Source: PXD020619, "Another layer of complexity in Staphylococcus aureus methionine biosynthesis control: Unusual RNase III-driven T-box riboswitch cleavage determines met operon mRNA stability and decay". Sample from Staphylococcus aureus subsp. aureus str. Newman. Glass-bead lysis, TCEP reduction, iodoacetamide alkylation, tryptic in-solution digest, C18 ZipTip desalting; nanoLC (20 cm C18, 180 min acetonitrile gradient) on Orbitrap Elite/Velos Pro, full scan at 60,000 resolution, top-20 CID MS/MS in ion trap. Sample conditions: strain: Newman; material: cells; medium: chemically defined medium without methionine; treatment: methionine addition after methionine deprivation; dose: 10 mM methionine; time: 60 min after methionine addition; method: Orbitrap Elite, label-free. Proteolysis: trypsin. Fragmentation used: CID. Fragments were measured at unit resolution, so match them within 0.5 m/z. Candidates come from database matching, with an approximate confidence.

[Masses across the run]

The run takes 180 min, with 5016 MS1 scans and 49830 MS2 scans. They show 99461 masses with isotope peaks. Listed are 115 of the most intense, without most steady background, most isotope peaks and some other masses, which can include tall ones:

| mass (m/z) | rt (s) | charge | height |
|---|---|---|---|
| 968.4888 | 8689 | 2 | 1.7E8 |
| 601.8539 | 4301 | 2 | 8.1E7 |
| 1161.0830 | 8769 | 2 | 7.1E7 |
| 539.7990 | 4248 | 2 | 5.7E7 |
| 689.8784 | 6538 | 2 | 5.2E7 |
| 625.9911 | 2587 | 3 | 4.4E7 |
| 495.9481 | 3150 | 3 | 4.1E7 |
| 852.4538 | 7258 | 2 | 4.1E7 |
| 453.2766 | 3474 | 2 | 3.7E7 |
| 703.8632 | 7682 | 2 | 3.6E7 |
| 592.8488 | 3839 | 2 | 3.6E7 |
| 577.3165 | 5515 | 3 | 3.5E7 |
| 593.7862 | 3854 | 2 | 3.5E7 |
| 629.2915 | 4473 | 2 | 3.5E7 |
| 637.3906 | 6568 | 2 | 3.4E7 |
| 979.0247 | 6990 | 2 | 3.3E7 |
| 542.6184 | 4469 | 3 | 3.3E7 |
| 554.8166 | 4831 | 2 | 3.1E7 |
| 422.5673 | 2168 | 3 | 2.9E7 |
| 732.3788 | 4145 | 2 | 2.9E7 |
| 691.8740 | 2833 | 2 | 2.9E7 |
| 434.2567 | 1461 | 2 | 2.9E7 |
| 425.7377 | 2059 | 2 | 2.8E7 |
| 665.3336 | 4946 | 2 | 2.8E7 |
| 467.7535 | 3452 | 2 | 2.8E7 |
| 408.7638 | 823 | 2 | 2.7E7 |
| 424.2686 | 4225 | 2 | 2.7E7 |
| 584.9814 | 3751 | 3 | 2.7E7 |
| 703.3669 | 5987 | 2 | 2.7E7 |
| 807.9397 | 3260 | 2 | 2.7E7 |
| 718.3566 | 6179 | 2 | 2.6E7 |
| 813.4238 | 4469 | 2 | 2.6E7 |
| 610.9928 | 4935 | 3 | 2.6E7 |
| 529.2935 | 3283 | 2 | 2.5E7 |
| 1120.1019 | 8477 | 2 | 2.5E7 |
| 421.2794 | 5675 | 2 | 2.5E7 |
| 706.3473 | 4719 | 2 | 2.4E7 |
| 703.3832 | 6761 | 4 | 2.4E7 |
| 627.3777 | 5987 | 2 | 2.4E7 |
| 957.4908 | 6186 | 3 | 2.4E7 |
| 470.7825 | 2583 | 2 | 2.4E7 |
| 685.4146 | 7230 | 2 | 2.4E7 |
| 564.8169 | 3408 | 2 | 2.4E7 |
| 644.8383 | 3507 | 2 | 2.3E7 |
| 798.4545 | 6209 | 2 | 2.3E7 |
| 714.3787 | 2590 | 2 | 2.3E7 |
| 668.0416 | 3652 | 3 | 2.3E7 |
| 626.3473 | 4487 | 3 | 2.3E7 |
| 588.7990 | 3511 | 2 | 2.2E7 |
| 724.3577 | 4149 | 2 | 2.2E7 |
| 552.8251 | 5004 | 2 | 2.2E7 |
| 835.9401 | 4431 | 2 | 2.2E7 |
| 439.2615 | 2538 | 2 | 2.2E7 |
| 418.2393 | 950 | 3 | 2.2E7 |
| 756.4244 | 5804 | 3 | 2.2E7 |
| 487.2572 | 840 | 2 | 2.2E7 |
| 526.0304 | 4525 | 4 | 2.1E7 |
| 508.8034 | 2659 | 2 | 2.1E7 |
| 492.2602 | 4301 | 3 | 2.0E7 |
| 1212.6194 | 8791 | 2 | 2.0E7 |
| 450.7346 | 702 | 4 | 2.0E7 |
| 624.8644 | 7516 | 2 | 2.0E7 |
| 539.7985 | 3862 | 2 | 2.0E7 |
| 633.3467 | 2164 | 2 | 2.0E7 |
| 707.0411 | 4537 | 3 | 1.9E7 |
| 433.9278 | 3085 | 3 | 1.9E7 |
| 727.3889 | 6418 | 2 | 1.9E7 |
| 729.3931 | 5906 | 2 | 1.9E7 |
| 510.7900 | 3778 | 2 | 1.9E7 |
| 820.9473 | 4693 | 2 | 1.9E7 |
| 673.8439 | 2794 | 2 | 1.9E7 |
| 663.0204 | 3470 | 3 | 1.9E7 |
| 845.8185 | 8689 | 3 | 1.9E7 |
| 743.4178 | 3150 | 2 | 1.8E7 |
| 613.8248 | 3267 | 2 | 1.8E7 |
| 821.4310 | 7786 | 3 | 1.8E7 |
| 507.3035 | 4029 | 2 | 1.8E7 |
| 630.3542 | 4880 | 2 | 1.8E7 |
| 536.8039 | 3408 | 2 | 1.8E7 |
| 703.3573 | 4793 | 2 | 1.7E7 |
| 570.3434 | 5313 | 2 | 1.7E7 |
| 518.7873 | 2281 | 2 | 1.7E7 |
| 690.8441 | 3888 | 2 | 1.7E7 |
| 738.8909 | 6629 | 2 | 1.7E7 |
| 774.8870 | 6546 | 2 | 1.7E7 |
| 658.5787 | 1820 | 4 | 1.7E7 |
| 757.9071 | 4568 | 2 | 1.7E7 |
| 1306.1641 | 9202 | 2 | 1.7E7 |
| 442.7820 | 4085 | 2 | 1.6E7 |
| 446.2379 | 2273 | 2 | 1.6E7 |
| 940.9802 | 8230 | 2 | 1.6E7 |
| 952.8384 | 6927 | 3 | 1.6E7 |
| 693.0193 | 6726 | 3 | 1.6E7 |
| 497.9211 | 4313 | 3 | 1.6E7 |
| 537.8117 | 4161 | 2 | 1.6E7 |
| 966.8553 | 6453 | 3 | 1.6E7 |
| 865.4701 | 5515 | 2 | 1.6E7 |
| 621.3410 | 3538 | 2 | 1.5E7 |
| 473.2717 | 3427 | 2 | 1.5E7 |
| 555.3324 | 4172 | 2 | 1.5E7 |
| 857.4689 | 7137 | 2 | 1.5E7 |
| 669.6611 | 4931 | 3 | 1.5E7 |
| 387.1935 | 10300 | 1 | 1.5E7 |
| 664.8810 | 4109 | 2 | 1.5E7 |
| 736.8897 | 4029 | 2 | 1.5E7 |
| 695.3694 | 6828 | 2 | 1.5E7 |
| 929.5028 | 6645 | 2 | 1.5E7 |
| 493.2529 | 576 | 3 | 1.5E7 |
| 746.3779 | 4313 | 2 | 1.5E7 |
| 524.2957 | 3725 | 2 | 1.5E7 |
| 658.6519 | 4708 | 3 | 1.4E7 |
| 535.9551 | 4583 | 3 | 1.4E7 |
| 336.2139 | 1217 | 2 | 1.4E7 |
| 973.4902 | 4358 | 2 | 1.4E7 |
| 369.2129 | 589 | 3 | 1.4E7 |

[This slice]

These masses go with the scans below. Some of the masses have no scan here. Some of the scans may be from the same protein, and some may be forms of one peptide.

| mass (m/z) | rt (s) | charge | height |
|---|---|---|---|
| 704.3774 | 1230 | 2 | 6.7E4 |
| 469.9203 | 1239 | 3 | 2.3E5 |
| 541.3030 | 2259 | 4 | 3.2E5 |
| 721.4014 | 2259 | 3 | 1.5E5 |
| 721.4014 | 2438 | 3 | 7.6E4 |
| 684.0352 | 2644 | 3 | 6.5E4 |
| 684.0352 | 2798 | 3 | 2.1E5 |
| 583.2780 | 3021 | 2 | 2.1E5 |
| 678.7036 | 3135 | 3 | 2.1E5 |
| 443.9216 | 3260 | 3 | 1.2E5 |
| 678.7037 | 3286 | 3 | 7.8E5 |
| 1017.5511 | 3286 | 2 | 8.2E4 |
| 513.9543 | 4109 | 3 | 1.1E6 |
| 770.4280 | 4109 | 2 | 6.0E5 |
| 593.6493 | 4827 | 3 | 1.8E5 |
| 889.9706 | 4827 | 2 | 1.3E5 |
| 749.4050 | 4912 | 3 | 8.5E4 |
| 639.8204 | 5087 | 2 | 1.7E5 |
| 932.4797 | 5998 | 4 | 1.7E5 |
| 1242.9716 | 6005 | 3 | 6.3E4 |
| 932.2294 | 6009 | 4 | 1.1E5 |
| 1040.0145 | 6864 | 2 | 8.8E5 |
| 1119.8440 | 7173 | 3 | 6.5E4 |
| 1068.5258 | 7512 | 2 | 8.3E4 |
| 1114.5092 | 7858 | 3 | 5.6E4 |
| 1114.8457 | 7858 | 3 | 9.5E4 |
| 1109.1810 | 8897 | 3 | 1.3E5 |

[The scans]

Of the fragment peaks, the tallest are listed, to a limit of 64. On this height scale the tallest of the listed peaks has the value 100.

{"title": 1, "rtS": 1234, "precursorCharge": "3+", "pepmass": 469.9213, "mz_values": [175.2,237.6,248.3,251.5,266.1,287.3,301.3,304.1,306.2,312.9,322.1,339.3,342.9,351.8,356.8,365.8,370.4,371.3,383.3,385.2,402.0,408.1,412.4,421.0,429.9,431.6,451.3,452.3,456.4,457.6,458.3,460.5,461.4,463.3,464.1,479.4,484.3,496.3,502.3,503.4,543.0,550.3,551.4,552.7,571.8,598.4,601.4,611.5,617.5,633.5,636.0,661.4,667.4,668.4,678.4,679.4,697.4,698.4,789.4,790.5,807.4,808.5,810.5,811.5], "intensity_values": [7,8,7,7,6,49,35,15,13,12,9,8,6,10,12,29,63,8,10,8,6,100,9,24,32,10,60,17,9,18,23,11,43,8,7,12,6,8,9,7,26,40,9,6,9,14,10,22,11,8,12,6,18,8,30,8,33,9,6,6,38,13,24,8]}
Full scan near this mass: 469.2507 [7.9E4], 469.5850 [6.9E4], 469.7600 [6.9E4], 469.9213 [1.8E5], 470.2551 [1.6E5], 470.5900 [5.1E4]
Annotation: 175.2 -> y1, 304.1 -> y2, 451.3 -> y3, 550.3 -> y4, 678.4 -> y5, 807.4 -> y6, 571.8 -> y9++, 636.0 -> y10++, 266.1 -> b2, 502.3 -> b4, 601.4 -> b5, 301.3 -> b5++, 365.8 -> b6++, 429.9 -> b7++, 479.4 -> b8++, 552.7 -> b9++, 617.5 -> b10++, 661.4 -> y5-NH3, 789.4 -> y6-H2O, 385.2 -> b3-H2O, 484.3 -> b4-H2O, 356.8 -> b6-H2O++, 452.3 -> y3 iso1, 551.4 -> y4 iso1, 679.4 -> y5 iso1, 808.5 -> y6 iso1
Putative IDs:
- HKHVVEQVFER (0.99)
From: Methionine--tRNA ligase (metG, P67578)

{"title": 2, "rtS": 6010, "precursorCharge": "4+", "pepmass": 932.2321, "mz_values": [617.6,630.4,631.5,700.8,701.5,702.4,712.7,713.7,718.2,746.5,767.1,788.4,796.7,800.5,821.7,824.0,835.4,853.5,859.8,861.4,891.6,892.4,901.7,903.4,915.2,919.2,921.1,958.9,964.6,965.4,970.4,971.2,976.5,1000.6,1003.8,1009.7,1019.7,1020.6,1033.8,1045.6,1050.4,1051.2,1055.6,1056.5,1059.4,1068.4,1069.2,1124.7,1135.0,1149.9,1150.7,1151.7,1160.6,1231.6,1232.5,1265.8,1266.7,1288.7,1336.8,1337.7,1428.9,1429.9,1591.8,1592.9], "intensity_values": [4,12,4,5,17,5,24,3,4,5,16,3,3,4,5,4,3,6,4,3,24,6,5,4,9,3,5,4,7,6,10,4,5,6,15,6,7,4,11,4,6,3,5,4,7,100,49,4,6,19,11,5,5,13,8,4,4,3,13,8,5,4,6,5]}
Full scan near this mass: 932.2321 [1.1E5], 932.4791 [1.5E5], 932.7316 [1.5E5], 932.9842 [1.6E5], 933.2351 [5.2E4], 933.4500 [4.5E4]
Annotation: 630.4 -> y6, 701.5 -> y7, 800.5 -> y8, 901.7 -> y9, 1019.7 -> y20++, 1068.4 -> y21++, 712.7 -> y21+++, 1149.9 -> y22++, 767.1 -> y22+++, 891.6 -> y25+++, 853.5 -> b7, 1055.6 -> b9, 1265.8 -> b11, 1591.8 -> b13, 970.4 -> y10-H2O or b26-H2O+++, 631.5 -> y6 iso1, 702.4 -> y7 iso1, 1056.5 -> b9 iso1, 1266.7 -> b11 iso1, 1592.9 -> b13 iso1
Putative IDs:
- AKETFYITTPIYYPSGNLHIGHAYSTVAGDVIAR (0.90)
From: Methionine--tRNA ligase (metG, P67578)

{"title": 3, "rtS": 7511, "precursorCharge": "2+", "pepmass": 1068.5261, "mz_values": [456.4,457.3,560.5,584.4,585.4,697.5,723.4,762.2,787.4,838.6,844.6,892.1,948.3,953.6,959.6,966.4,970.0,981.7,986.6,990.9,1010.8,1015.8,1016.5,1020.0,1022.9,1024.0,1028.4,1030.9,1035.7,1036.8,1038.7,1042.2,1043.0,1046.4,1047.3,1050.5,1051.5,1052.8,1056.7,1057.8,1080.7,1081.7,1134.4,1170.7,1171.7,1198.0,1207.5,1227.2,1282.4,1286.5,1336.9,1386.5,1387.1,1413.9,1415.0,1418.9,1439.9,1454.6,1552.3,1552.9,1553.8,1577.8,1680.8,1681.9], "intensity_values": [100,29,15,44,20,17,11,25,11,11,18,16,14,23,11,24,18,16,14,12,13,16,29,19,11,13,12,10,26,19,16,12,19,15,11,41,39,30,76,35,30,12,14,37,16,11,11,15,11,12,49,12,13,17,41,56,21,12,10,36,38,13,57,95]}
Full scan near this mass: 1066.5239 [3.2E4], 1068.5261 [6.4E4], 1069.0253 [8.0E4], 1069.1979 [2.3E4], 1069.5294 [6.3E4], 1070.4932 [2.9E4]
Annotation: 456.4 -> y4, 584.4 -> y5, 697.5 -> y6, 844.6 -> y7, 959.6 -> y8, 1056.7 -> y9, 1170.7 -> y10, 1413.9 -> y12, 560.5 -> b4, 723.4 -> b5, 838.6 -> b6, 966.4 -> b7, 1080.7 -> b8, 1439.9 -> b11, 1552.9 -> b12, 1680.8 -> b13, 1038.7 -> y9-H2O, 457.3 -> y4 iso1, 585.4 -> y5 iso1, 1057.8 -> y9 iso1, 1081.7 -> b8 iso1, 1171.7 -> y10 iso1, 1553.8 -> b12 iso1
Putative IDs:
- [Carbamidomethyl]-LLEFYDQNPDFIQPPSR (0.70)
From: Methionine--tRNA ligase (metG, P67578), if the peptide is right

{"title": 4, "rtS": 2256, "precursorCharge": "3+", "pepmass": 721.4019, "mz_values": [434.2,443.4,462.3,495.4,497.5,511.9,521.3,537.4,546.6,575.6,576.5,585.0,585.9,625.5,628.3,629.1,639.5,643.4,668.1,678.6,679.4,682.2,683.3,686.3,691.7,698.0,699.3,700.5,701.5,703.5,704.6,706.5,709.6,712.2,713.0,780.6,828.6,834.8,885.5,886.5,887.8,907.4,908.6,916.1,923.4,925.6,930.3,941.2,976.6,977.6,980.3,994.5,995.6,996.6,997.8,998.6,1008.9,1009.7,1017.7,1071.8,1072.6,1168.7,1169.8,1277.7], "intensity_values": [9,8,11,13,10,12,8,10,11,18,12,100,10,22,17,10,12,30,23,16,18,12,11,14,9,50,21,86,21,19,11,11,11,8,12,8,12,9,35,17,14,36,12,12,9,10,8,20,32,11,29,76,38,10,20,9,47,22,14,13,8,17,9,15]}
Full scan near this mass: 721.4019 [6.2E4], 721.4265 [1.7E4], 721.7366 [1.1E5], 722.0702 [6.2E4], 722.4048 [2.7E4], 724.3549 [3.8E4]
Annotation: 700.5 -> y6, 828.6 -> y7, 885.5 -> y8, 443.4 -> y8++, 1071.8 -> y9, 1168.7 -> y10, 585.0 -> y10++, 834.8 -> y15++, 941.2 -> y17++, 997.8 -> y18++, 698.0 -> y19+++, 679.4 -> b7, 907.4 -> b9, 994.5 -> b10, 546.6 -> b11++, 1277.7 -> b12, 639.5 -> b12++, 668.1 -> b13++, 780.6 -> b15++, 887.8 -> b17++, 916.1 -> b18++, 1008.9 -> b19++, 537.4 -> b11-H2O++, 495.4 -> b5 or y13+++, 701.5 -> y6 iso1, 886.5 -> y8 iso1, 995.6 -> b10 iso1, 1072.6 -> y9 iso1, 1169.8 -> y10 iso1
Putative IDs:
- APIGRPSPMSPWGKPTLGK[Carbamidomethyl]K (0.60)
- APIGRPSPMSPWGK[Carbamidomethyl]PTLGKK (0.05)
- APIGRPSPMSPWGKPTLGKK[Carbamidomethyl] (0.05)
From: Large ribosomal subunit protein uL2 (rplB, A6QJ89), if the peptide is right

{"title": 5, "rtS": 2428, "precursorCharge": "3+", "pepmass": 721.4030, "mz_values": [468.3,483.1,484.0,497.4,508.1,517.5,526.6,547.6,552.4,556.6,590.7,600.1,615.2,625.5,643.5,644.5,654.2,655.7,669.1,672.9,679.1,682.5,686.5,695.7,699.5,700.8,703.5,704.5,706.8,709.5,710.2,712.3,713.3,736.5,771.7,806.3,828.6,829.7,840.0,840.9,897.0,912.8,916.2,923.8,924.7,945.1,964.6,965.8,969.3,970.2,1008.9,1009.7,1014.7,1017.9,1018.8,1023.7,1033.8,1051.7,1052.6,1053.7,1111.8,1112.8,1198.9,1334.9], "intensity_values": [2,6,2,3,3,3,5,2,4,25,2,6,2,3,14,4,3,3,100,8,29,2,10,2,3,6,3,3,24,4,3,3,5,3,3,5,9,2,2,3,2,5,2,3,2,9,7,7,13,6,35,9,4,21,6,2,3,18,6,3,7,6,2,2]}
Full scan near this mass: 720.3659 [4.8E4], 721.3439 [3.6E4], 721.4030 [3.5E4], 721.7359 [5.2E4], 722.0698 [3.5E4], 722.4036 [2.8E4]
Annotation: 643.5 -> y6, 771.7 -> y7, 828.6 -> y8, 1014.7 -> y9, 1111.8 -> y10, 556.6 -> y10++, 1198.9 -> y11, 600.1 -> y11++, 969.3 -> y18++, 1017.9 -> y19++, 679.1 -> y19+++, 552.4 -> b5, 736.5 -> b7, 964.6 -> b9, 1051.7 -> b10, 1334.9 -> b12, 916.2 -> b17++, 1008.9 -> b19++, 625.5 -> y6-H2O, 644.5 -> y6 iso1, 829.7 -> y8 iso1, 1052.6 -> b10 iso1, 1112.8 -> y10 iso1
Putative IDs:
- [Carbamidomethyl]-APIGRPSPMSPWGKPTLGKK (0.85)
From: Large ribosomal subunit protein uL2 (rplB, A6QJ89)

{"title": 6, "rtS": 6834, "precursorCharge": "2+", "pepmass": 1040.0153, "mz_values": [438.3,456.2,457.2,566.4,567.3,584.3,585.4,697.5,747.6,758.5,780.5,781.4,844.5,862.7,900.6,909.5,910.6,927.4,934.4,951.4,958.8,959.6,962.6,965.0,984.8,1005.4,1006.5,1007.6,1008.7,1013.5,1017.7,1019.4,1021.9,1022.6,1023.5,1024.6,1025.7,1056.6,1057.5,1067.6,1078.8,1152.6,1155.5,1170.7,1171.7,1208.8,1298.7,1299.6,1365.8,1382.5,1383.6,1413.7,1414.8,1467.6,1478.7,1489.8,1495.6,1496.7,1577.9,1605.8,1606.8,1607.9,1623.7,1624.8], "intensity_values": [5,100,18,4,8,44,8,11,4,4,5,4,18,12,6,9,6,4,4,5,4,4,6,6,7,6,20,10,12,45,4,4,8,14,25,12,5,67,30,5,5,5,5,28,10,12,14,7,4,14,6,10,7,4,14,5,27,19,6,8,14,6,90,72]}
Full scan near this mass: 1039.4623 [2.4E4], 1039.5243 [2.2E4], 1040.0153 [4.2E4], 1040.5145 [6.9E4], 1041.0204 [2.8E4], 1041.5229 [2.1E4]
Annotation: 456.2 -> y4, 584.3 -> y5, 697.5 -> y6, 844.5 -> y7, 1056.6 -> y9, 1170.7 -> y10, 1298.7 -> y11, 1413.7 -> y12, 862.7 -> y14++, 781.4 -> b6, 909.5 -> b7, 1023.5 -> b8, 1495.6 -> b12, 1623.7 -> b13, 438.3 -> y4-H2O, 566.4 -> y5-H2O, 567.3 -> y5-NH3, 1152.6 -> y10-H2O, 1005.4 -> b8-H2O, 1006.5 -> b8-NH3, 1365.8 -> b11-NH3, 1478.7 -> b12-NH3, 1605.8 -> b13-H2O, 1606.8 -> b13-NH3, 457.2 -> y4 iso1, 585.4 -> y5 iso1, 910.6 -> b7 iso1, 1007.6 -> b8-NH3 iso1, 1024.6 -> b8 iso1, 1057.5 -> y9 iso1, 1171.7 -> y10 iso1, 1299.6 -> y11 iso1, 1414.8 -> y12 iso1, 1496.7 -> b12 iso1, 1607.9 -> b13-NH3 iso1, 1624.8 -> b13 iso1
Putative IDs:
- LLEFYDQNPDFIQPPSR (0.99)
From: Methionine--tRNA ligase (metG, P67578)

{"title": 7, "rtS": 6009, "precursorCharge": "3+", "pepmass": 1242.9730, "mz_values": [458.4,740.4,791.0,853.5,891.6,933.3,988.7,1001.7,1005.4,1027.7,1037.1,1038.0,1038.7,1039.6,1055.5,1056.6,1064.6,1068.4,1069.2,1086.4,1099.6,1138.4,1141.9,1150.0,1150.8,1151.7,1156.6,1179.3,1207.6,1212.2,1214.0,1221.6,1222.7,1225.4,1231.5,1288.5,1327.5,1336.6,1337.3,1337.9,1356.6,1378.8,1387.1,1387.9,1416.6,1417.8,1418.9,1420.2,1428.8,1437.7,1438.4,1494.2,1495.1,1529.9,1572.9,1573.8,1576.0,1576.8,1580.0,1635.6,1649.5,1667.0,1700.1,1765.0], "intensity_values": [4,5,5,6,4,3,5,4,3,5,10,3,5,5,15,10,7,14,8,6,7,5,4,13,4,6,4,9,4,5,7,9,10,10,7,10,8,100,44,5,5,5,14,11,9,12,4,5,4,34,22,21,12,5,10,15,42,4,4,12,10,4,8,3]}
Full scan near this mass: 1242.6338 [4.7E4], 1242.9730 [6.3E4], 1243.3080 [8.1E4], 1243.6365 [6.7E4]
Relative to scan 2, the neutral mass is about 1.00 Da heavier. The peaks in common include scan 2's b9, y21++, y22++ and y25+++.
Annotation: 458.4 -> y4, 988.7 -> y10, 1151.7 -> y11, 1222.7 -> y12, 1416.6 -> y14, 1529.9 -> y15, 1667.0 -> y16, 1068.4 -> y21++, 1150.0 -> y22++, 1231.5 -> y23++, 1336.6 -> y25++, 891.6 -> y25+++, 1387.1 -> y26++, 1437.7 -> y27++, 1494.2 -> y28++, 1576.0 -> y29++, 1649.5 -> y30++, 1700.1 -> y31++, 740.4 -> b6, 1055.5 -> b9, 1099.6 -> b19++, 1635.6 -> b30++, 1327.5 -> y25-H2O++, 1573.8 -> b13-H2O, 1288.5 -> b23++ or y24++, 1056.6 -> b9 iso1
Putative IDs:
- AKETFYITTPIYYPSGN[Deamidated]LHIGHAYSTVAGDVIAR (0.80)
From: Methionine--tRNA ligase (metG, P67578), if the peptide is right

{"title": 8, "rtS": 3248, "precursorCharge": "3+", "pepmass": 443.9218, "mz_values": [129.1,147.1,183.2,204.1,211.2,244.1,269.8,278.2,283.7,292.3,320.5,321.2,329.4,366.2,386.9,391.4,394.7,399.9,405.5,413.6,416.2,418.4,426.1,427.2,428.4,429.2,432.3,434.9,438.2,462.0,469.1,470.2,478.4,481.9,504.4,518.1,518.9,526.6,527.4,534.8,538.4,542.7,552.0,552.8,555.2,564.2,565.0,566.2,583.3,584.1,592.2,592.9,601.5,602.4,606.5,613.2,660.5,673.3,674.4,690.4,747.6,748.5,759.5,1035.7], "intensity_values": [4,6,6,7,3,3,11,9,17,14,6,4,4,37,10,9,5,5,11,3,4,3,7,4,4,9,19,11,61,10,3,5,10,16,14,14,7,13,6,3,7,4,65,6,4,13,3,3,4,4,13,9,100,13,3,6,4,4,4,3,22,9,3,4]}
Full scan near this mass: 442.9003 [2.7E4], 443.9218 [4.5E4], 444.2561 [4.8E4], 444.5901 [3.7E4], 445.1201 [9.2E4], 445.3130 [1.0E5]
Annotation: 147.1 -> y1, 278.2 -> y2, 391.4 -> y3, 504.4 -> y4, 690.4 -> y5, 747.6 -> y6, 478.4 -> y8++, 552.0 -> y9++, 601.5 -> y10++, 292.3 -> b5++, 211.2 -> b2-NH3, 429.2 -> b4-NH3, 518.1 -> b9-H2O++, 283.7 -> b5-H2O++ or b5-NH3++, 438.2 -> parent-H2O+++, 748.5 -> y6 iso1
Putative IDs:
- KVFAHGWILMK (0.99)
From: Methionine--tRNA ligase (metG, P67578)

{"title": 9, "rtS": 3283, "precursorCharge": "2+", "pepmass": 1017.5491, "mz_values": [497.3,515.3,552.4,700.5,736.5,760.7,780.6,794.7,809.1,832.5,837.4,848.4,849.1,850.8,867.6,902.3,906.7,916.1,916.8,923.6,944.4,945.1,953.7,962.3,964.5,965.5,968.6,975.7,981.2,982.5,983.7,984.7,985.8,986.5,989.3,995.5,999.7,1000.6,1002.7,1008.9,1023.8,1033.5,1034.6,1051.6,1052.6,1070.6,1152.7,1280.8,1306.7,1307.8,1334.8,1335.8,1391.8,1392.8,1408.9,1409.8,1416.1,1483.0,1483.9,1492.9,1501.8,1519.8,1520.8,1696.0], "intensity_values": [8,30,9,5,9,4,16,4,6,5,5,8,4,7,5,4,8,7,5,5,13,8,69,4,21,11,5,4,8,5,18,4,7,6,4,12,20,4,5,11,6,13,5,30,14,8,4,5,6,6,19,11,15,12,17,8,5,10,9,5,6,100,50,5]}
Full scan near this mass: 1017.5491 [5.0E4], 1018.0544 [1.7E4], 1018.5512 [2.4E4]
Against scan 5, this peptide measures about 128.10 Da lighter. Recurring here: that scan's b5, b7, b9, b10, b12 and b17++. Shifted by that mass, divided by the ion's charge: scan 5's y6 to 515.3 (y5 here), y8 to 700.5 (y7 here), y10 to 983.7 (y9 here), y11 to 1070.6 (y10 here), y19++ to 953.7 (y18++ here).
Annotation: 515.3 -> y5, 700.5 -> y7, 983.7 -> y9, 1070.6 -> y10, 1483.0 -> y14, 1696.0 -> y16, 848.4 -> y16++, 953.7 -> y18++, 552.4 -> b5, 736.5 -> b7, 964.5 -> b9, 1051.6 -> b10, 1334.8 -> b12, 1391.8 -> b13, 1519.8 -> b14, 916.1 -> b17++, 497.3 -> y5-H2O, 1280.8 -> y12-H2O, 1033.5 -> b10-H2O, 1501.8 -> b14-H2O, 1306.7 -> a12, 1008.9 -> parent-H2O++, 965.5 -> b9 iso1, 984.7 -> y9 iso1, 1335.8 -> b12 iso1, 1392.8 -> b13 iso1, 1483.9 -> y14 iso1, 1520.8 -> b14 iso1
Putative IDs:
- [Carbamidomethyl]-APIGRPSPMSPWGKPTLGK (0.85)
From: Large ribosomal subunit protein uL2 (rplB, A6QJ89)

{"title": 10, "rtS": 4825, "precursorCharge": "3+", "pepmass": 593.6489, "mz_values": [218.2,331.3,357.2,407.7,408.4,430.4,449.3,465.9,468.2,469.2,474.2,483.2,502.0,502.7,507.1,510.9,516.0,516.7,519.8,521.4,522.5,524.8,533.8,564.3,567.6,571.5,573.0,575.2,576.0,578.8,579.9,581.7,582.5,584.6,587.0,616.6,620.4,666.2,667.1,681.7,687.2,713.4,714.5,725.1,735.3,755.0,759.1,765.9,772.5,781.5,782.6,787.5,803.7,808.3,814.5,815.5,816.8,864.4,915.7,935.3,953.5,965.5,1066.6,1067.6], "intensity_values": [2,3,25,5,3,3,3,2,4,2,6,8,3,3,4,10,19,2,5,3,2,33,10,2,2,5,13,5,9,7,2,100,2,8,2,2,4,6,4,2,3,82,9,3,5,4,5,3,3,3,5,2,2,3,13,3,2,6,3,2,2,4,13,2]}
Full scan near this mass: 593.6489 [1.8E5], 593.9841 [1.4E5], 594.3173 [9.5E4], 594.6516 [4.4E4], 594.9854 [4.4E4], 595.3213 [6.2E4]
Annotation: 218.2 -> y2, 331.3 -> y3, 430.4 -> y4, 713.4 -> y6, 357.2 -> y6++, 814.5 -> y7, 407.7 -> y7++, 915.7 -> y8, 782.6 -> y13++, 620.4 -> b5, 735.3 -> b6, 864.4 -> b7, 965.5 -> b8, 483.2 -> b8++, 1066.6 -> b9, 533.8 -> b9++, 781.5 -> b13++, 524.8 -> b9-H2O++, 714.5 -> y6 iso1, 815.5 -> y7 iso1, 1067.6 -> b9 iso1
Putative IDs:
- TNKYIDETTPWVLAK (0.99)
From: Methionine--tRNA ligase (metG, P67578)

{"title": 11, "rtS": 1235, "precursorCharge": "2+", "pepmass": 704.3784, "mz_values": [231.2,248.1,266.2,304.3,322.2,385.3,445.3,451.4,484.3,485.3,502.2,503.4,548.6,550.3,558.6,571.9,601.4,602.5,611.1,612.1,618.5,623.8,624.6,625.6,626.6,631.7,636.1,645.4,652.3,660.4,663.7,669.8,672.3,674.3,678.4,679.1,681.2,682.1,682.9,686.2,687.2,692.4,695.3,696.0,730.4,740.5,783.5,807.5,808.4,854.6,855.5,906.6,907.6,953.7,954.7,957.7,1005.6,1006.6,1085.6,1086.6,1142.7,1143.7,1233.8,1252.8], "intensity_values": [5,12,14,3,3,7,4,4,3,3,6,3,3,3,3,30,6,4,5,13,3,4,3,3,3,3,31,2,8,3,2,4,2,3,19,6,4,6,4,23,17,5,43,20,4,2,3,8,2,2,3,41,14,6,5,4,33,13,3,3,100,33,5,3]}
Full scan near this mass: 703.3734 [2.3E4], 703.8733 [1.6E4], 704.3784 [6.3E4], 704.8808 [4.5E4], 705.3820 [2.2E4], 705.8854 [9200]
The same neutral mass as scan 1, in a different charge state and at about the same time. The peaks in common include scan 1's b5, y2, y3, y4, y5, y6, y9++ and y10++.
Annotation: 304.3 -> y2, 451.4 -> y3, 550.3 -> y4, 678.4 -> y5, 807.5 -> y6, 906.6 -> y7, 1005.6 -> y8, 1142.7 -> y9, 571.9 -> y9++, 636.1 -> y10++, 266.2 -> b2, 502.2 -> b4, 601.4 -> b5, 730.4 -> b6, 957.7 -> b8, 1233.8 -> b10, 660.4 -> y5-H2O, 1252.8 -> y10-H2O, 248.1 -> b2-H2O, 385.3 -> b3-H2O, 484.3 -> b4-H2O, 695.3 -> parent-H2O++, 808.4 -> y6 iso1, 907.6 -> y7 iso1, 1006.6 -> y8 iso1, 1143.7 -> y9 iso1
Putative IDs:
- HKHVVEQVFER (0.99)
From: Methionine--tRNA ligase (metG, P67578)

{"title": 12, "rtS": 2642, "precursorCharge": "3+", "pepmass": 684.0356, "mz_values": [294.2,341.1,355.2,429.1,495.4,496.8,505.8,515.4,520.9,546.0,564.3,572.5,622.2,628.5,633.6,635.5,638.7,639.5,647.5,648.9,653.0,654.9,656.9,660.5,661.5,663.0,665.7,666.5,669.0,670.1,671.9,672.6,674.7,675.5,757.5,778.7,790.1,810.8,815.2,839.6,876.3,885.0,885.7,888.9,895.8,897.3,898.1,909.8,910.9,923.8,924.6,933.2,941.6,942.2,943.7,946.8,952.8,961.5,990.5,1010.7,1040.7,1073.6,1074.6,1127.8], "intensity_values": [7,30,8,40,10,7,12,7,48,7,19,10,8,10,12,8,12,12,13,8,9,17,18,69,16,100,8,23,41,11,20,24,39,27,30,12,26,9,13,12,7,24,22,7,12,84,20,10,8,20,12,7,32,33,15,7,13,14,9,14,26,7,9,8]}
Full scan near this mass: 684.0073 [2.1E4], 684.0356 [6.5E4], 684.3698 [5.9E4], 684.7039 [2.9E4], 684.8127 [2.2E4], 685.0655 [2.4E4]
Annotation: 515.4 -> y5, 757.5 -> y7, 943.7 -> y8, 1040.7 -> y9, 520.9 -> y9++, 1127.8 -> y10, 778.7 -> y14++, 885.0 -> y16++, 941.6 -> y17++, 990.5 -> y18++, 660.5 -> y18+++, 495.4 -> b5, 1010.7 -> b10, 505.8 -> b10++, 647.5 -> b12++, 952.8 -> b18++, 635.5 -> b18+++, 496.8 -> b10-H2O++
Putative IDs:
- APIGRPSPM[Oxidation]SPWGK[Carbamidomethyl]PTLGK (0.55)
- APIGRPSP[Oxidation]MSPWGK[Carbamidomethyl]PTLGK (0.05)
From: Large ribosomal subunit protein uL2 (rplB, A6QJ89), if the peptide is right

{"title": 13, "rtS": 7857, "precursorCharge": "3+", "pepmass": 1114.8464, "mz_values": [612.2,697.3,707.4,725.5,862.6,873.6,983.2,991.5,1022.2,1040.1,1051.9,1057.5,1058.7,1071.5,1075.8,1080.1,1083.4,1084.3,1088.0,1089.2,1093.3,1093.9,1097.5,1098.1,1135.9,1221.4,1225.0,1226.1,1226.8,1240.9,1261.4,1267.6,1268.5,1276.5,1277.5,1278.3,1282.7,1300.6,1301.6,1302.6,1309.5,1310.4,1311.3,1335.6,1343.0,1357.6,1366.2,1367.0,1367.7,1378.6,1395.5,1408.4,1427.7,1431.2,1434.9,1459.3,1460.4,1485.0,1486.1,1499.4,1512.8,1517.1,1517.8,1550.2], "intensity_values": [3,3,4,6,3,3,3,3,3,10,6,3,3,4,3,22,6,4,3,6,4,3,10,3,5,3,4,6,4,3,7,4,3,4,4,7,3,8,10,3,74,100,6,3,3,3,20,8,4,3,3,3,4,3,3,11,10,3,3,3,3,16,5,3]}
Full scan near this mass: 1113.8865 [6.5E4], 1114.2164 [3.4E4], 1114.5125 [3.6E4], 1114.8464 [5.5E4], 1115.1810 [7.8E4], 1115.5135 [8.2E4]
Annotation: -
Putative IDs: no peptide assigned

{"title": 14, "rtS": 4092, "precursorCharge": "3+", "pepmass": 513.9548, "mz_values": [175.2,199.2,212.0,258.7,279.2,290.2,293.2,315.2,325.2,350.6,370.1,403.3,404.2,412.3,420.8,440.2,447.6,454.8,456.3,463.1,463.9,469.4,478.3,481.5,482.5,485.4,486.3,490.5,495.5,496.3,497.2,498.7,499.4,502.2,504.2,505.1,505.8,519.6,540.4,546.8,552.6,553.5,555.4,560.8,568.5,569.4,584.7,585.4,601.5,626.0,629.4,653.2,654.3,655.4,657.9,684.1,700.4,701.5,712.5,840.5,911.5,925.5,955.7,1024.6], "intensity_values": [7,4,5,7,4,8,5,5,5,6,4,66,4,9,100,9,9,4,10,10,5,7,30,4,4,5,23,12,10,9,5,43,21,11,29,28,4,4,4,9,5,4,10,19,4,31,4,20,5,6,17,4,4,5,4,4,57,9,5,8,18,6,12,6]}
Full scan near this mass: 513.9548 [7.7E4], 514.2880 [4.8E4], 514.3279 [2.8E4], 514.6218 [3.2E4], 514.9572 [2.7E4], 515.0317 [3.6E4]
Annotation: 175.2 -> y1, 290.2 -> y2, 403.3 -> y3, 258.7 -> y4++, 629.4 -> y5, 315.2 -> y5++, 840.5 -> y7, 420.8 -> y7++, 955.7 -> y8, 478.3 -> y8++, 486.3 -> b5, 585.4 -> b6, 700.4 -> b7, 350.6 -> b7++, 911.5 -> b9, 456.3 -> b9++, 1024.6 -> b10, 569.4 -> b11++, 499.4 -> y4-NH3, 199.2 -> b2-NH3, 404.2 -> y3 iso1, 701.5 -> b7 iso1
Putative IDs:
- SKGNVVDPNILIDR (0.99)
From: Methionine--tRNA ligase (metG, P67578)

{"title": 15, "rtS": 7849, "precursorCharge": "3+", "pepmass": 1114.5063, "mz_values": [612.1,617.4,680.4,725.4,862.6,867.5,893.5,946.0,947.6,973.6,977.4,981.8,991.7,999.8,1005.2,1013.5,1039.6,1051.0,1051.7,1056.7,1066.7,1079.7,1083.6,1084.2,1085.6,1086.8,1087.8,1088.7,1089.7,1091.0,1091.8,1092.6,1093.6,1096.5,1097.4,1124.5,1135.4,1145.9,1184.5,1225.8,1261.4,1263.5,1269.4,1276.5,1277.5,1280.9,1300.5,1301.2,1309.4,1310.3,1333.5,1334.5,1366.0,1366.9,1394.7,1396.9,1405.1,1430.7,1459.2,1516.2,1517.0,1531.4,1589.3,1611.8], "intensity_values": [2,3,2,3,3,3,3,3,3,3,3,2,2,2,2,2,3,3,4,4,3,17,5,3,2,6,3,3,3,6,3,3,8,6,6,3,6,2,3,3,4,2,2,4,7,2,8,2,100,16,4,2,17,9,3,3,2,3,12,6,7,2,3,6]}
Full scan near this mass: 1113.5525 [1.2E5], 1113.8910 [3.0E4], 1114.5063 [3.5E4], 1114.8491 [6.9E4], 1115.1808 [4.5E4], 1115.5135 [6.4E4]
Annotation: 862.6 -> y8, 991.7 -> y9, 946.0 -> y16++, 1051.0 -> y18++, 1079.7 -> y19++, 1309.4 -> y23++, 1366.0 -> y24++, 725.4 -> b6, 893.5 -> b8, 1056.7 -> b9, 1184.5 -> b10, 1093.6 -> b19-H2O++, 1300.5 -> y23-H2O++ or y23-NH3++
Putative IDs:
- YFDGELPAYQGPLHELDEEM[Oxidation]EAMALETVK (0.85)
From: Methionine--tRNA ligase (metG, P67578)

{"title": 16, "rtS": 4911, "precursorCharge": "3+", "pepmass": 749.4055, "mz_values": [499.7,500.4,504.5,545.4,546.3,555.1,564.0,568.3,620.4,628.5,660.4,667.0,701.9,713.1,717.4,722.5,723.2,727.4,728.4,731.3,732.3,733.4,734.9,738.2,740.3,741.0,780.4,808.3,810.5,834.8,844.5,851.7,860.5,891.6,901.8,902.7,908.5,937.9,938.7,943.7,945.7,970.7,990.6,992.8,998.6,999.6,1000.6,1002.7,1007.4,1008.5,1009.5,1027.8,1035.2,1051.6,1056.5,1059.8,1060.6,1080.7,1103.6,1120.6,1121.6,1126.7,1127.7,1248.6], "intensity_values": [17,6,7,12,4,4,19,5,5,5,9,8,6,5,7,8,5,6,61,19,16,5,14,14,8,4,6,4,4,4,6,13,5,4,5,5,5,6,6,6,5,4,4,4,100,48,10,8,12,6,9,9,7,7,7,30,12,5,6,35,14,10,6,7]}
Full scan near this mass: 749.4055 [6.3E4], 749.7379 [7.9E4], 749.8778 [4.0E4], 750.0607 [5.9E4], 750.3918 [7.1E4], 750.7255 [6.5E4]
Annotation: 545.4 -> y5, 660.4 -> y6, 731.3 -> y7, 844.5 -> y8, 998.6 -> y10, 499.7 -> y10++, 1126.7 -> y11, 564.0 -> y11++, 620.4 -> y12++, 1002.7 -> y18++, 1059.8 -> y19++, 860.5 -> b7, 1007.4 -> b8, 1120.6 -> b9, 1248.6 -> b10, 701.9 -> b12++, 851.7 -> b15++, 943.7 -> b17++, 728.4 -> b6-H2O, 1103.6 -> b9-NH3, 1027.8 -> b19-H2O++, 546.3 -> y5 iso1, 999.6 -> y10 iso1, 1008.5 -> b8 iso1, 1121.6 -> b9 iso1, 1127.7 -> y11 iso1
Putative IDs:
- KNEM[Oxidation]INNFIKPGLADLAVSR (0.99)
From: Methionine--tRNA ligase (metG, P67578)

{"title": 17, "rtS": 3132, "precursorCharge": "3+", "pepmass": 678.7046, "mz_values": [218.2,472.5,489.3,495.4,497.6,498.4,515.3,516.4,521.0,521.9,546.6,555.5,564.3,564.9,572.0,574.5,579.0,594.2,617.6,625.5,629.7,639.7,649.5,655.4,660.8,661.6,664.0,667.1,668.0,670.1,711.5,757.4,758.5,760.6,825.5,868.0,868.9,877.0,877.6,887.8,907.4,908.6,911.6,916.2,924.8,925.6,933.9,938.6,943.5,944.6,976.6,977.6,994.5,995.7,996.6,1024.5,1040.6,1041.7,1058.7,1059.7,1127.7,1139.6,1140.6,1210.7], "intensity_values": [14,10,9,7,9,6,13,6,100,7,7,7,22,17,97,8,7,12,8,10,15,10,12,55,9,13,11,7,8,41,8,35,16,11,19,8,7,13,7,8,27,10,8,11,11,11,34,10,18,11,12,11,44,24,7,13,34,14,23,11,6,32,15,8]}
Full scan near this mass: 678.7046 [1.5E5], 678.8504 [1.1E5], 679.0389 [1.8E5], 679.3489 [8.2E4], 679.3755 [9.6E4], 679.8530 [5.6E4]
Annotation: 515.3 -> y5, 757.4 -> y7, 943.5 -> y8, 472.5 -> y8++, 1040.6 -> y9, 521.0 -> y9++, 1127.7 -> y10, 564.3 -> y10++, 877.0 -> y16++, 933.9 -> y17++, 655.4 -> y18+++, 495.4 -> b5, 907.4 -> b9, 994.5 -> b10, 546.6 -> b11++, 639.7 -> b12++, 668.0 -> b13++, 760.6 -> b14++, 916.2 -> b17++, 555.5 -> y10-H2O++, 868.0 -> y16-H2O++, 574.5 -> b6-H2O, 489.3 -> b10-NH3++ or b10-H2O++, 758.5 -> y7 iso1, 908.6 -> b9 iso1, 995.7 -> b10 iso1, 1041.7 -> y9 iso1
Putative IDs:
- APIGRPSPMSPWGK[Carbamidomethyl]PTLGK (0.70)
From: Large ribosomal subunit protein uL2 (rplB, A6QJ89), if the peptide is right

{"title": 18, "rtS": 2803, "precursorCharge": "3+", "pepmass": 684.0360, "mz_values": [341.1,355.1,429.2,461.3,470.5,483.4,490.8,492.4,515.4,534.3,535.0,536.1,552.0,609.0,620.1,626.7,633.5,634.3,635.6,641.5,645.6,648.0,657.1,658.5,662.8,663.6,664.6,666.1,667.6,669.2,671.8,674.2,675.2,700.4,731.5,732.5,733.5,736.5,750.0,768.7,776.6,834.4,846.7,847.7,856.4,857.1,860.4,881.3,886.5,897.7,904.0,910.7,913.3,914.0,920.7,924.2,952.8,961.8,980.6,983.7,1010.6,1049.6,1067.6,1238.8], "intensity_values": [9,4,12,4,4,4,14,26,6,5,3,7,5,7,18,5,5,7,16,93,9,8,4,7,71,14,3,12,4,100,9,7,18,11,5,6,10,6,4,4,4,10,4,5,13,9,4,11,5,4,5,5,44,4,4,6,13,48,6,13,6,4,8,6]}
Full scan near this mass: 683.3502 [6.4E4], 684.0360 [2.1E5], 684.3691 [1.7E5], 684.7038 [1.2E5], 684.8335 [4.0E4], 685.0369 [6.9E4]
Against scan 9, this peptide measures about 16.00 Da heavier. Shared peaks include scan 9's b7, y5, y7 and y9. Moved by the same mass, divided by the ion's charge: that scan's b9 to 980.6, b10 to 1067.6, b17++ to 924.2, y16++ to 856.4, y18++ to 961.8.
Annotation: 515.4 -> y5, 700.4 -> y7, 886.5 -> y8, 983.7 -> y9, 492.4 -> y9++, 750.0 -> y14++, 856.4 -> y16++, 913.3 -> y17++, 961.8 -> y18++, 641.5 -> y18+++, 736.5 -> b7, 980.6 -> b9, 490.8 -> b9++, 1067.6 -> b10, 924.2 -> b17++, 635.6 -> b18+++ or y18-H2O+++, 952.8 -> b18++ or y18-H2O++
Putative IDs:
- [Carbamidomethyl]-APIGRPSPM[Oxidation]SPWGKPTLGK (0.80)
From: Large ribosomal subunit protein uL2 (rplB, A6QJ89), if the peptide is right

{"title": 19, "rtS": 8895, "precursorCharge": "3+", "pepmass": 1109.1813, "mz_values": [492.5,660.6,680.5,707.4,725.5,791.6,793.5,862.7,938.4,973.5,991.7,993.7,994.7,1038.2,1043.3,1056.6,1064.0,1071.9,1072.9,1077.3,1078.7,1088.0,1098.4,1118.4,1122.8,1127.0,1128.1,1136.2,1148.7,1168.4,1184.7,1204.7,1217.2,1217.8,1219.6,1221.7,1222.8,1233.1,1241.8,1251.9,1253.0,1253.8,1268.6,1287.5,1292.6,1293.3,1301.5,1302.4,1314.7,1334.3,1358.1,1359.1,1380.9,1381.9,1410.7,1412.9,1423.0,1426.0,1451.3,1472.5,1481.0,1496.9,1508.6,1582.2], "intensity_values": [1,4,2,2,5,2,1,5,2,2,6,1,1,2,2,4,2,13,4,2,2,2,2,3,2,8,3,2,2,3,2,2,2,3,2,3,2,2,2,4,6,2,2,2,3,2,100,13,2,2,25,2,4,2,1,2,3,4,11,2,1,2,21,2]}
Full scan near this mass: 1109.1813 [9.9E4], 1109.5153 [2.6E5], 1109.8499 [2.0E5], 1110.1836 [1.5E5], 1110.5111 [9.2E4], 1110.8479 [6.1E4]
Against scan 15, the neutral mass is about 15.98 Da lighter. Recurring here: scan 15's b6, b9, y8 and y9. Moved by the same mass, divided by the ion's charge: that scan's y18++ to 1043.3, y19++ to 1071.9, y23++ to 1301.5, y24++ to 1358.1.
Annotation: 660.6 -> y6, 862.7 -> y8, 991.7 -> y9, 1251.9 -> y11, 1380.9 -> y12, 1043.3 -> y18++, 1071.9 -> y19++, 1217.2 -> y21++, 1253.0 -> y22++, 1301.5 -> y23++, 1358.1 -> y24++, 1508.6 -> y27++, 725.5 -> b6, 1056.6 -> b9, 1038.2 -> b18++, 1168.4 -> b20++, 1426.0 -> b25++, 707.4 -> b6-H2O, 1381.9 -> y12 iso1
Putative IDs:
- YFDGELPAYQGPLHELDEEMEAMALETVK (0.99)
From: Methionine--tRNA ligase (metG, P67578)

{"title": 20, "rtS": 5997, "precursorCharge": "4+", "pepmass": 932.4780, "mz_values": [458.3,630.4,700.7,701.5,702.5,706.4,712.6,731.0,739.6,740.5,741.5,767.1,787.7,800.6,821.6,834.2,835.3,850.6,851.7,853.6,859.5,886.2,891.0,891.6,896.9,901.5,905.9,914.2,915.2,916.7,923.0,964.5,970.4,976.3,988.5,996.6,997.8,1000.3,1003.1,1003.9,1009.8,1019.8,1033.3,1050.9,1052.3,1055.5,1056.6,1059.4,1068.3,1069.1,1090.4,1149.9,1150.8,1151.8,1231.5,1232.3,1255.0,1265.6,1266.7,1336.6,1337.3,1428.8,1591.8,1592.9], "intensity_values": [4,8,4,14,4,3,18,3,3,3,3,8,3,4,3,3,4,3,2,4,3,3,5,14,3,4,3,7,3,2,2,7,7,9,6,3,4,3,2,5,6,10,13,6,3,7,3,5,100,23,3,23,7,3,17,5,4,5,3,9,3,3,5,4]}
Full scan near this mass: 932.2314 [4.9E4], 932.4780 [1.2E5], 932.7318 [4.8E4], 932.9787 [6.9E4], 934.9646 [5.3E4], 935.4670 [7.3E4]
Compared with scan 2, the neutral mass is about 0.98 Da heavier. Shared peaks include scan 2's y8, y9, y20++, y21++, y21+++, y22++, y22+++ and y25+++.
Annotation: 458.3 -> y4, 630.4 -> y6, 701.5 -> y7, 800.6 -> y8, 901.5 -> y9, 988.5 -> y10, 976.3 -> y19++, 1019.8 -> y20++, 1068.3 -> y21++, 712.6 -> y21+++, 1149.9 -> y22++, 767.1 -> y22+++, 1231.5 -> y23++, 1336.6 -> y25++, 891.6 -> y25+++, 740.5 -> b6, 1055.5 -> b9, 1265.6 -> b11, 1591.8 -> b13, 1033.3 -> b28+++, 702.5 -> y7 iso1, 1056.6 -> b9 iso1, 1266.7 -> b11 iso1, 1592.9 -> b13 iso1
Putative IDs:
- AKETFYITTPIYYPSGN[Deamidated]LHIGHAYSTVAGDVIAR (0.65)
- AKETFYITTPIYYPSGNLHIGHAYSTVAGDVIAR picked at isotope +1 (0.05)
From: Methionine--tRNA ligase (metG, P67578), if the peptide is right

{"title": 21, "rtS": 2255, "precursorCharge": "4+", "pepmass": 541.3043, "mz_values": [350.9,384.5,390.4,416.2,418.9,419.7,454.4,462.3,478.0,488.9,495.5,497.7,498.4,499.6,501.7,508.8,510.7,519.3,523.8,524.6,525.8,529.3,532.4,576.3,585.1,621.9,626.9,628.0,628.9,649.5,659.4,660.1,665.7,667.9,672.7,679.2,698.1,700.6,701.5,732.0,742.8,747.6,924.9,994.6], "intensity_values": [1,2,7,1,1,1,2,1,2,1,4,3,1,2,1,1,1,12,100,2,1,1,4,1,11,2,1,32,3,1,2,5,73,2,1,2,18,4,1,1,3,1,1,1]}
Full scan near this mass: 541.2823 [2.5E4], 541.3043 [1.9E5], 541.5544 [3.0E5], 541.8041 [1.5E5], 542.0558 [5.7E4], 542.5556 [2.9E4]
Annotation: 700.6 -> y6, 585.1 -> y10++, 390.4 -> y10+++, 742.8 -> y13++, 628.0 -> y17+++, 665.7 -> y18+++, 698.1 -> y19+++, 495.5 -> b5, 497.7 -> b10++, 667.9 -> b13++, 701.5 -> y6 iso1
Putative IDs:
- APIGRPSPMSPWGKPTLGK[Carbamidomethyl]K (0.60)
- APIGRPSPMSPWGKPTLGKK[Carbamidomethyl] (0.05)
From: Large ribosomal subunit protein uL2 (rplB, A6QJ89), if the peptide is right

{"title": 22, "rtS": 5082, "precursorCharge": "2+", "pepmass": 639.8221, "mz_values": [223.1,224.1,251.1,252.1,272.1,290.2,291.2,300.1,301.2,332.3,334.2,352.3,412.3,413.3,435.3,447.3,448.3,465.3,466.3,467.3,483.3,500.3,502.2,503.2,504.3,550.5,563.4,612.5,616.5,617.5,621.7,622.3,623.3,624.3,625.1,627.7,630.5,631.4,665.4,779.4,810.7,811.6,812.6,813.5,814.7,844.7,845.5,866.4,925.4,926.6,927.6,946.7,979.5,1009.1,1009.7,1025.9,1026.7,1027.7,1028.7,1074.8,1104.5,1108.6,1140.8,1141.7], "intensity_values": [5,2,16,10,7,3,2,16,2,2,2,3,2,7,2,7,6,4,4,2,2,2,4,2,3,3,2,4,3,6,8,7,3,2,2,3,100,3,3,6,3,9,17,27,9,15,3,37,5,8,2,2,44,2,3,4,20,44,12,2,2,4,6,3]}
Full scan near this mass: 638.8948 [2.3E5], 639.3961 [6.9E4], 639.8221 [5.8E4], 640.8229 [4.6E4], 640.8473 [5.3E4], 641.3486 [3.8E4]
Annotation: 435.3 -> y3, 550.5 -> y4, 665.4 -> y5, 779.4 -> y6, 866.4 -> y7, 979.5 -> y8, 1108.6 -> y9, 300.1 -> b2, 413.3 -> b3, 500.3 -> b4, 1104.5 -> b9, 630.5 -> parent-H2O++
Putative IDs:
- [Carbamidomethyl]-LEISNDDFIR (0.80)
From: Methionine--tRNA ligase (metG, P67578), if the peptide is right

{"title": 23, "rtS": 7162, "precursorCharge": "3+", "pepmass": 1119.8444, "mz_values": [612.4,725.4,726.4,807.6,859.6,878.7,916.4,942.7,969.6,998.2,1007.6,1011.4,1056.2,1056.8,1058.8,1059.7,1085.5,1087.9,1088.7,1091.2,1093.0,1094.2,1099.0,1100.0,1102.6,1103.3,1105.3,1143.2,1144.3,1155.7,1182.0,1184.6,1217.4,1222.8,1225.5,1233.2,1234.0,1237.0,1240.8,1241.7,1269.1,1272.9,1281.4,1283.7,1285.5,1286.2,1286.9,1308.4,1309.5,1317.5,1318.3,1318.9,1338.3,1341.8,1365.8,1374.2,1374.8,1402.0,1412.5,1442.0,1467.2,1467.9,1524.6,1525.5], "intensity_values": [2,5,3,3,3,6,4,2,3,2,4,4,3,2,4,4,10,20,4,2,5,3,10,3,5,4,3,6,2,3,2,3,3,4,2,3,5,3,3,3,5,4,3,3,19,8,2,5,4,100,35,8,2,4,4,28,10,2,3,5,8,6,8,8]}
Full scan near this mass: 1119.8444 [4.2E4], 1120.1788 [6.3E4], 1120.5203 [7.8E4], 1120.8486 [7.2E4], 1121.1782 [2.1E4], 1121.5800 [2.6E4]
Against scan 15, this peptide measures about 16.01 Da heavier. Shared peaks include scan 15's b6 and b10. Moved by the same mass, divided by the ion's charge: that scan's y9 to 1007.6, y19++ to 1087.9, y23++ to 1317.5.
Annotation: 807.6 -> y7, 1007.6 -> y9, 1283.7 -> y11, 1412.5 -> y12, 1087.9 -> y19++, 1233.2 -> y21++, 1317.5 -> y23++, 1524.6 -> y27++, 612.4 -> b5, 725.4 -> b6, 1184.6 -> b10, 1241.7 -> b11, 859.6 -> b15++, 1102.6 -> b19++, 726.4 -> b6 iso1
Putative IDs:
- YFDGELPAYQGPLHELDEEM[Oxidation]EAM[Oxidation]ALETVK (0.99)
From: Methionine--tRNA ligase (metG, P67578)

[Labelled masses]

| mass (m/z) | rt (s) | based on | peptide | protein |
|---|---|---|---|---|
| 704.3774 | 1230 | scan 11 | HKHVVEQVFER | metG |
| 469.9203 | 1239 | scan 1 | HKHVVEQVFER | metG |
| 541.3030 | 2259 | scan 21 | APIGRPSPMSPWGKPTLGK[Carbamidomethyl]K (uncertain) | rplB, if the peptide is right |
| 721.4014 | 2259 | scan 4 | APIGRPSPMSPWGKPTLGK[Carbamidomethyl]K (uncertain) | rplB, if the peptide is right |
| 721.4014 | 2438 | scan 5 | [Carbamidomethyl]-APIGRPSPMSPWGKPTLGKK | rplB |
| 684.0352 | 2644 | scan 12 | APIGRPSPM[Oxidation]SPWGK[Carbamidomethyl]PTLGK (uncertain) | rplB, if the peptide is right |
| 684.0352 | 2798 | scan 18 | [Carbamidomethyl]-APIGRPSPM[Oxidation]SPWGKPTLGK (uncertain) | rplB, if the peptide is right |
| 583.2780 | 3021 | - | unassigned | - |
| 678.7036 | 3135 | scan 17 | APIGRPSPMSPWGK[Carbamidomethyl]PTLGK (uncertain) | rplB, if the peptide is right |
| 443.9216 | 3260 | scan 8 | KVFAHGWILMK | metG |
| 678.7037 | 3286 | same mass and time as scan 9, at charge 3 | [Carbamidomethyl]-APIGRPSPMSPWGKPTLGK | rplB |
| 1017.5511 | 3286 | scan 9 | [Carbamidomethyl]-APIGRPSPMSPWGKPTLGK | rplB |
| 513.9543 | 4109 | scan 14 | SKGNVVDPNILIDR | metG |
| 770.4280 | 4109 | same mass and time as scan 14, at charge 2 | SKGNVVDPNILIDR | metG |
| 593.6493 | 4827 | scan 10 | TNKYIDETTPWVLAK | metG |
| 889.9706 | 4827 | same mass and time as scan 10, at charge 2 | TNKYIDETTPWVLAK | metG |
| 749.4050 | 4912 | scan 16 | KNEM[Oxidation]INNFIKPGLADLAVSR | metG |
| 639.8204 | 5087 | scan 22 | [Carbamidomethyl]-LEISNDDFIR (uncertain) | metG, if the peptide is right |
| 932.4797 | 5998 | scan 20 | AKETFYITTPIYYPSGN[Deamidated]LHIGHAYSTVAGDVIAR (uncertain) | metG, if the peptide is right |
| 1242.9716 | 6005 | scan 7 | AKETFYITTPIYYPSGN[Deamidated]LHIGHAYSTVAGDVIAR (uncertain) | metG, if the peptide is right |
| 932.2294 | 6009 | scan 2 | AKETFYITTPIYYPSGNLHIGHAYSTVAGDVIAR | metG |
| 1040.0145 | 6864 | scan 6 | LLEFYDQNPDFIQPPSR | metG |
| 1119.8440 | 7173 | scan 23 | YFDGELPAYQGPLHELDEEM[Oxidation]EAM[Oxidation]ALETVK | metG |
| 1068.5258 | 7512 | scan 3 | [Carbamidomethyl]-LLEFYDQNPDFIQPPSR (uncertain) | metG, if the peptide is right |
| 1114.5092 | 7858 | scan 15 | YFDGELPAYQGPLHELDEEM[Oxidation]EAMALETVK | metG |
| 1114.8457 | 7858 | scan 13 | unassigned | - |
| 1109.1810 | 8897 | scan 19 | YFDGELPAYQGPLHELDEEMEAMALETVK | metG |

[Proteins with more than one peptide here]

- Scans 1, 2, 6, 8, 10, 11, 14, 15, 16, 19 and 23: 8 peptides of Methionine--tRNA ligase (metG, P67578). These scans cover residues 2-35, 101-111, 181-217, 295-305, 312-325, 378-406 and 431-445 of its 657 residues. Scans 3, 7, 20 and 22 may belong here too.
- Scans 5 and 9: 2 peptides of Large ribosomal subunit protein uL2 (rplB, A6QJ89). These scans cover residues 239-258 of its 277 residues. Scans 4, 12, 17, 18 and 21 may belong here too.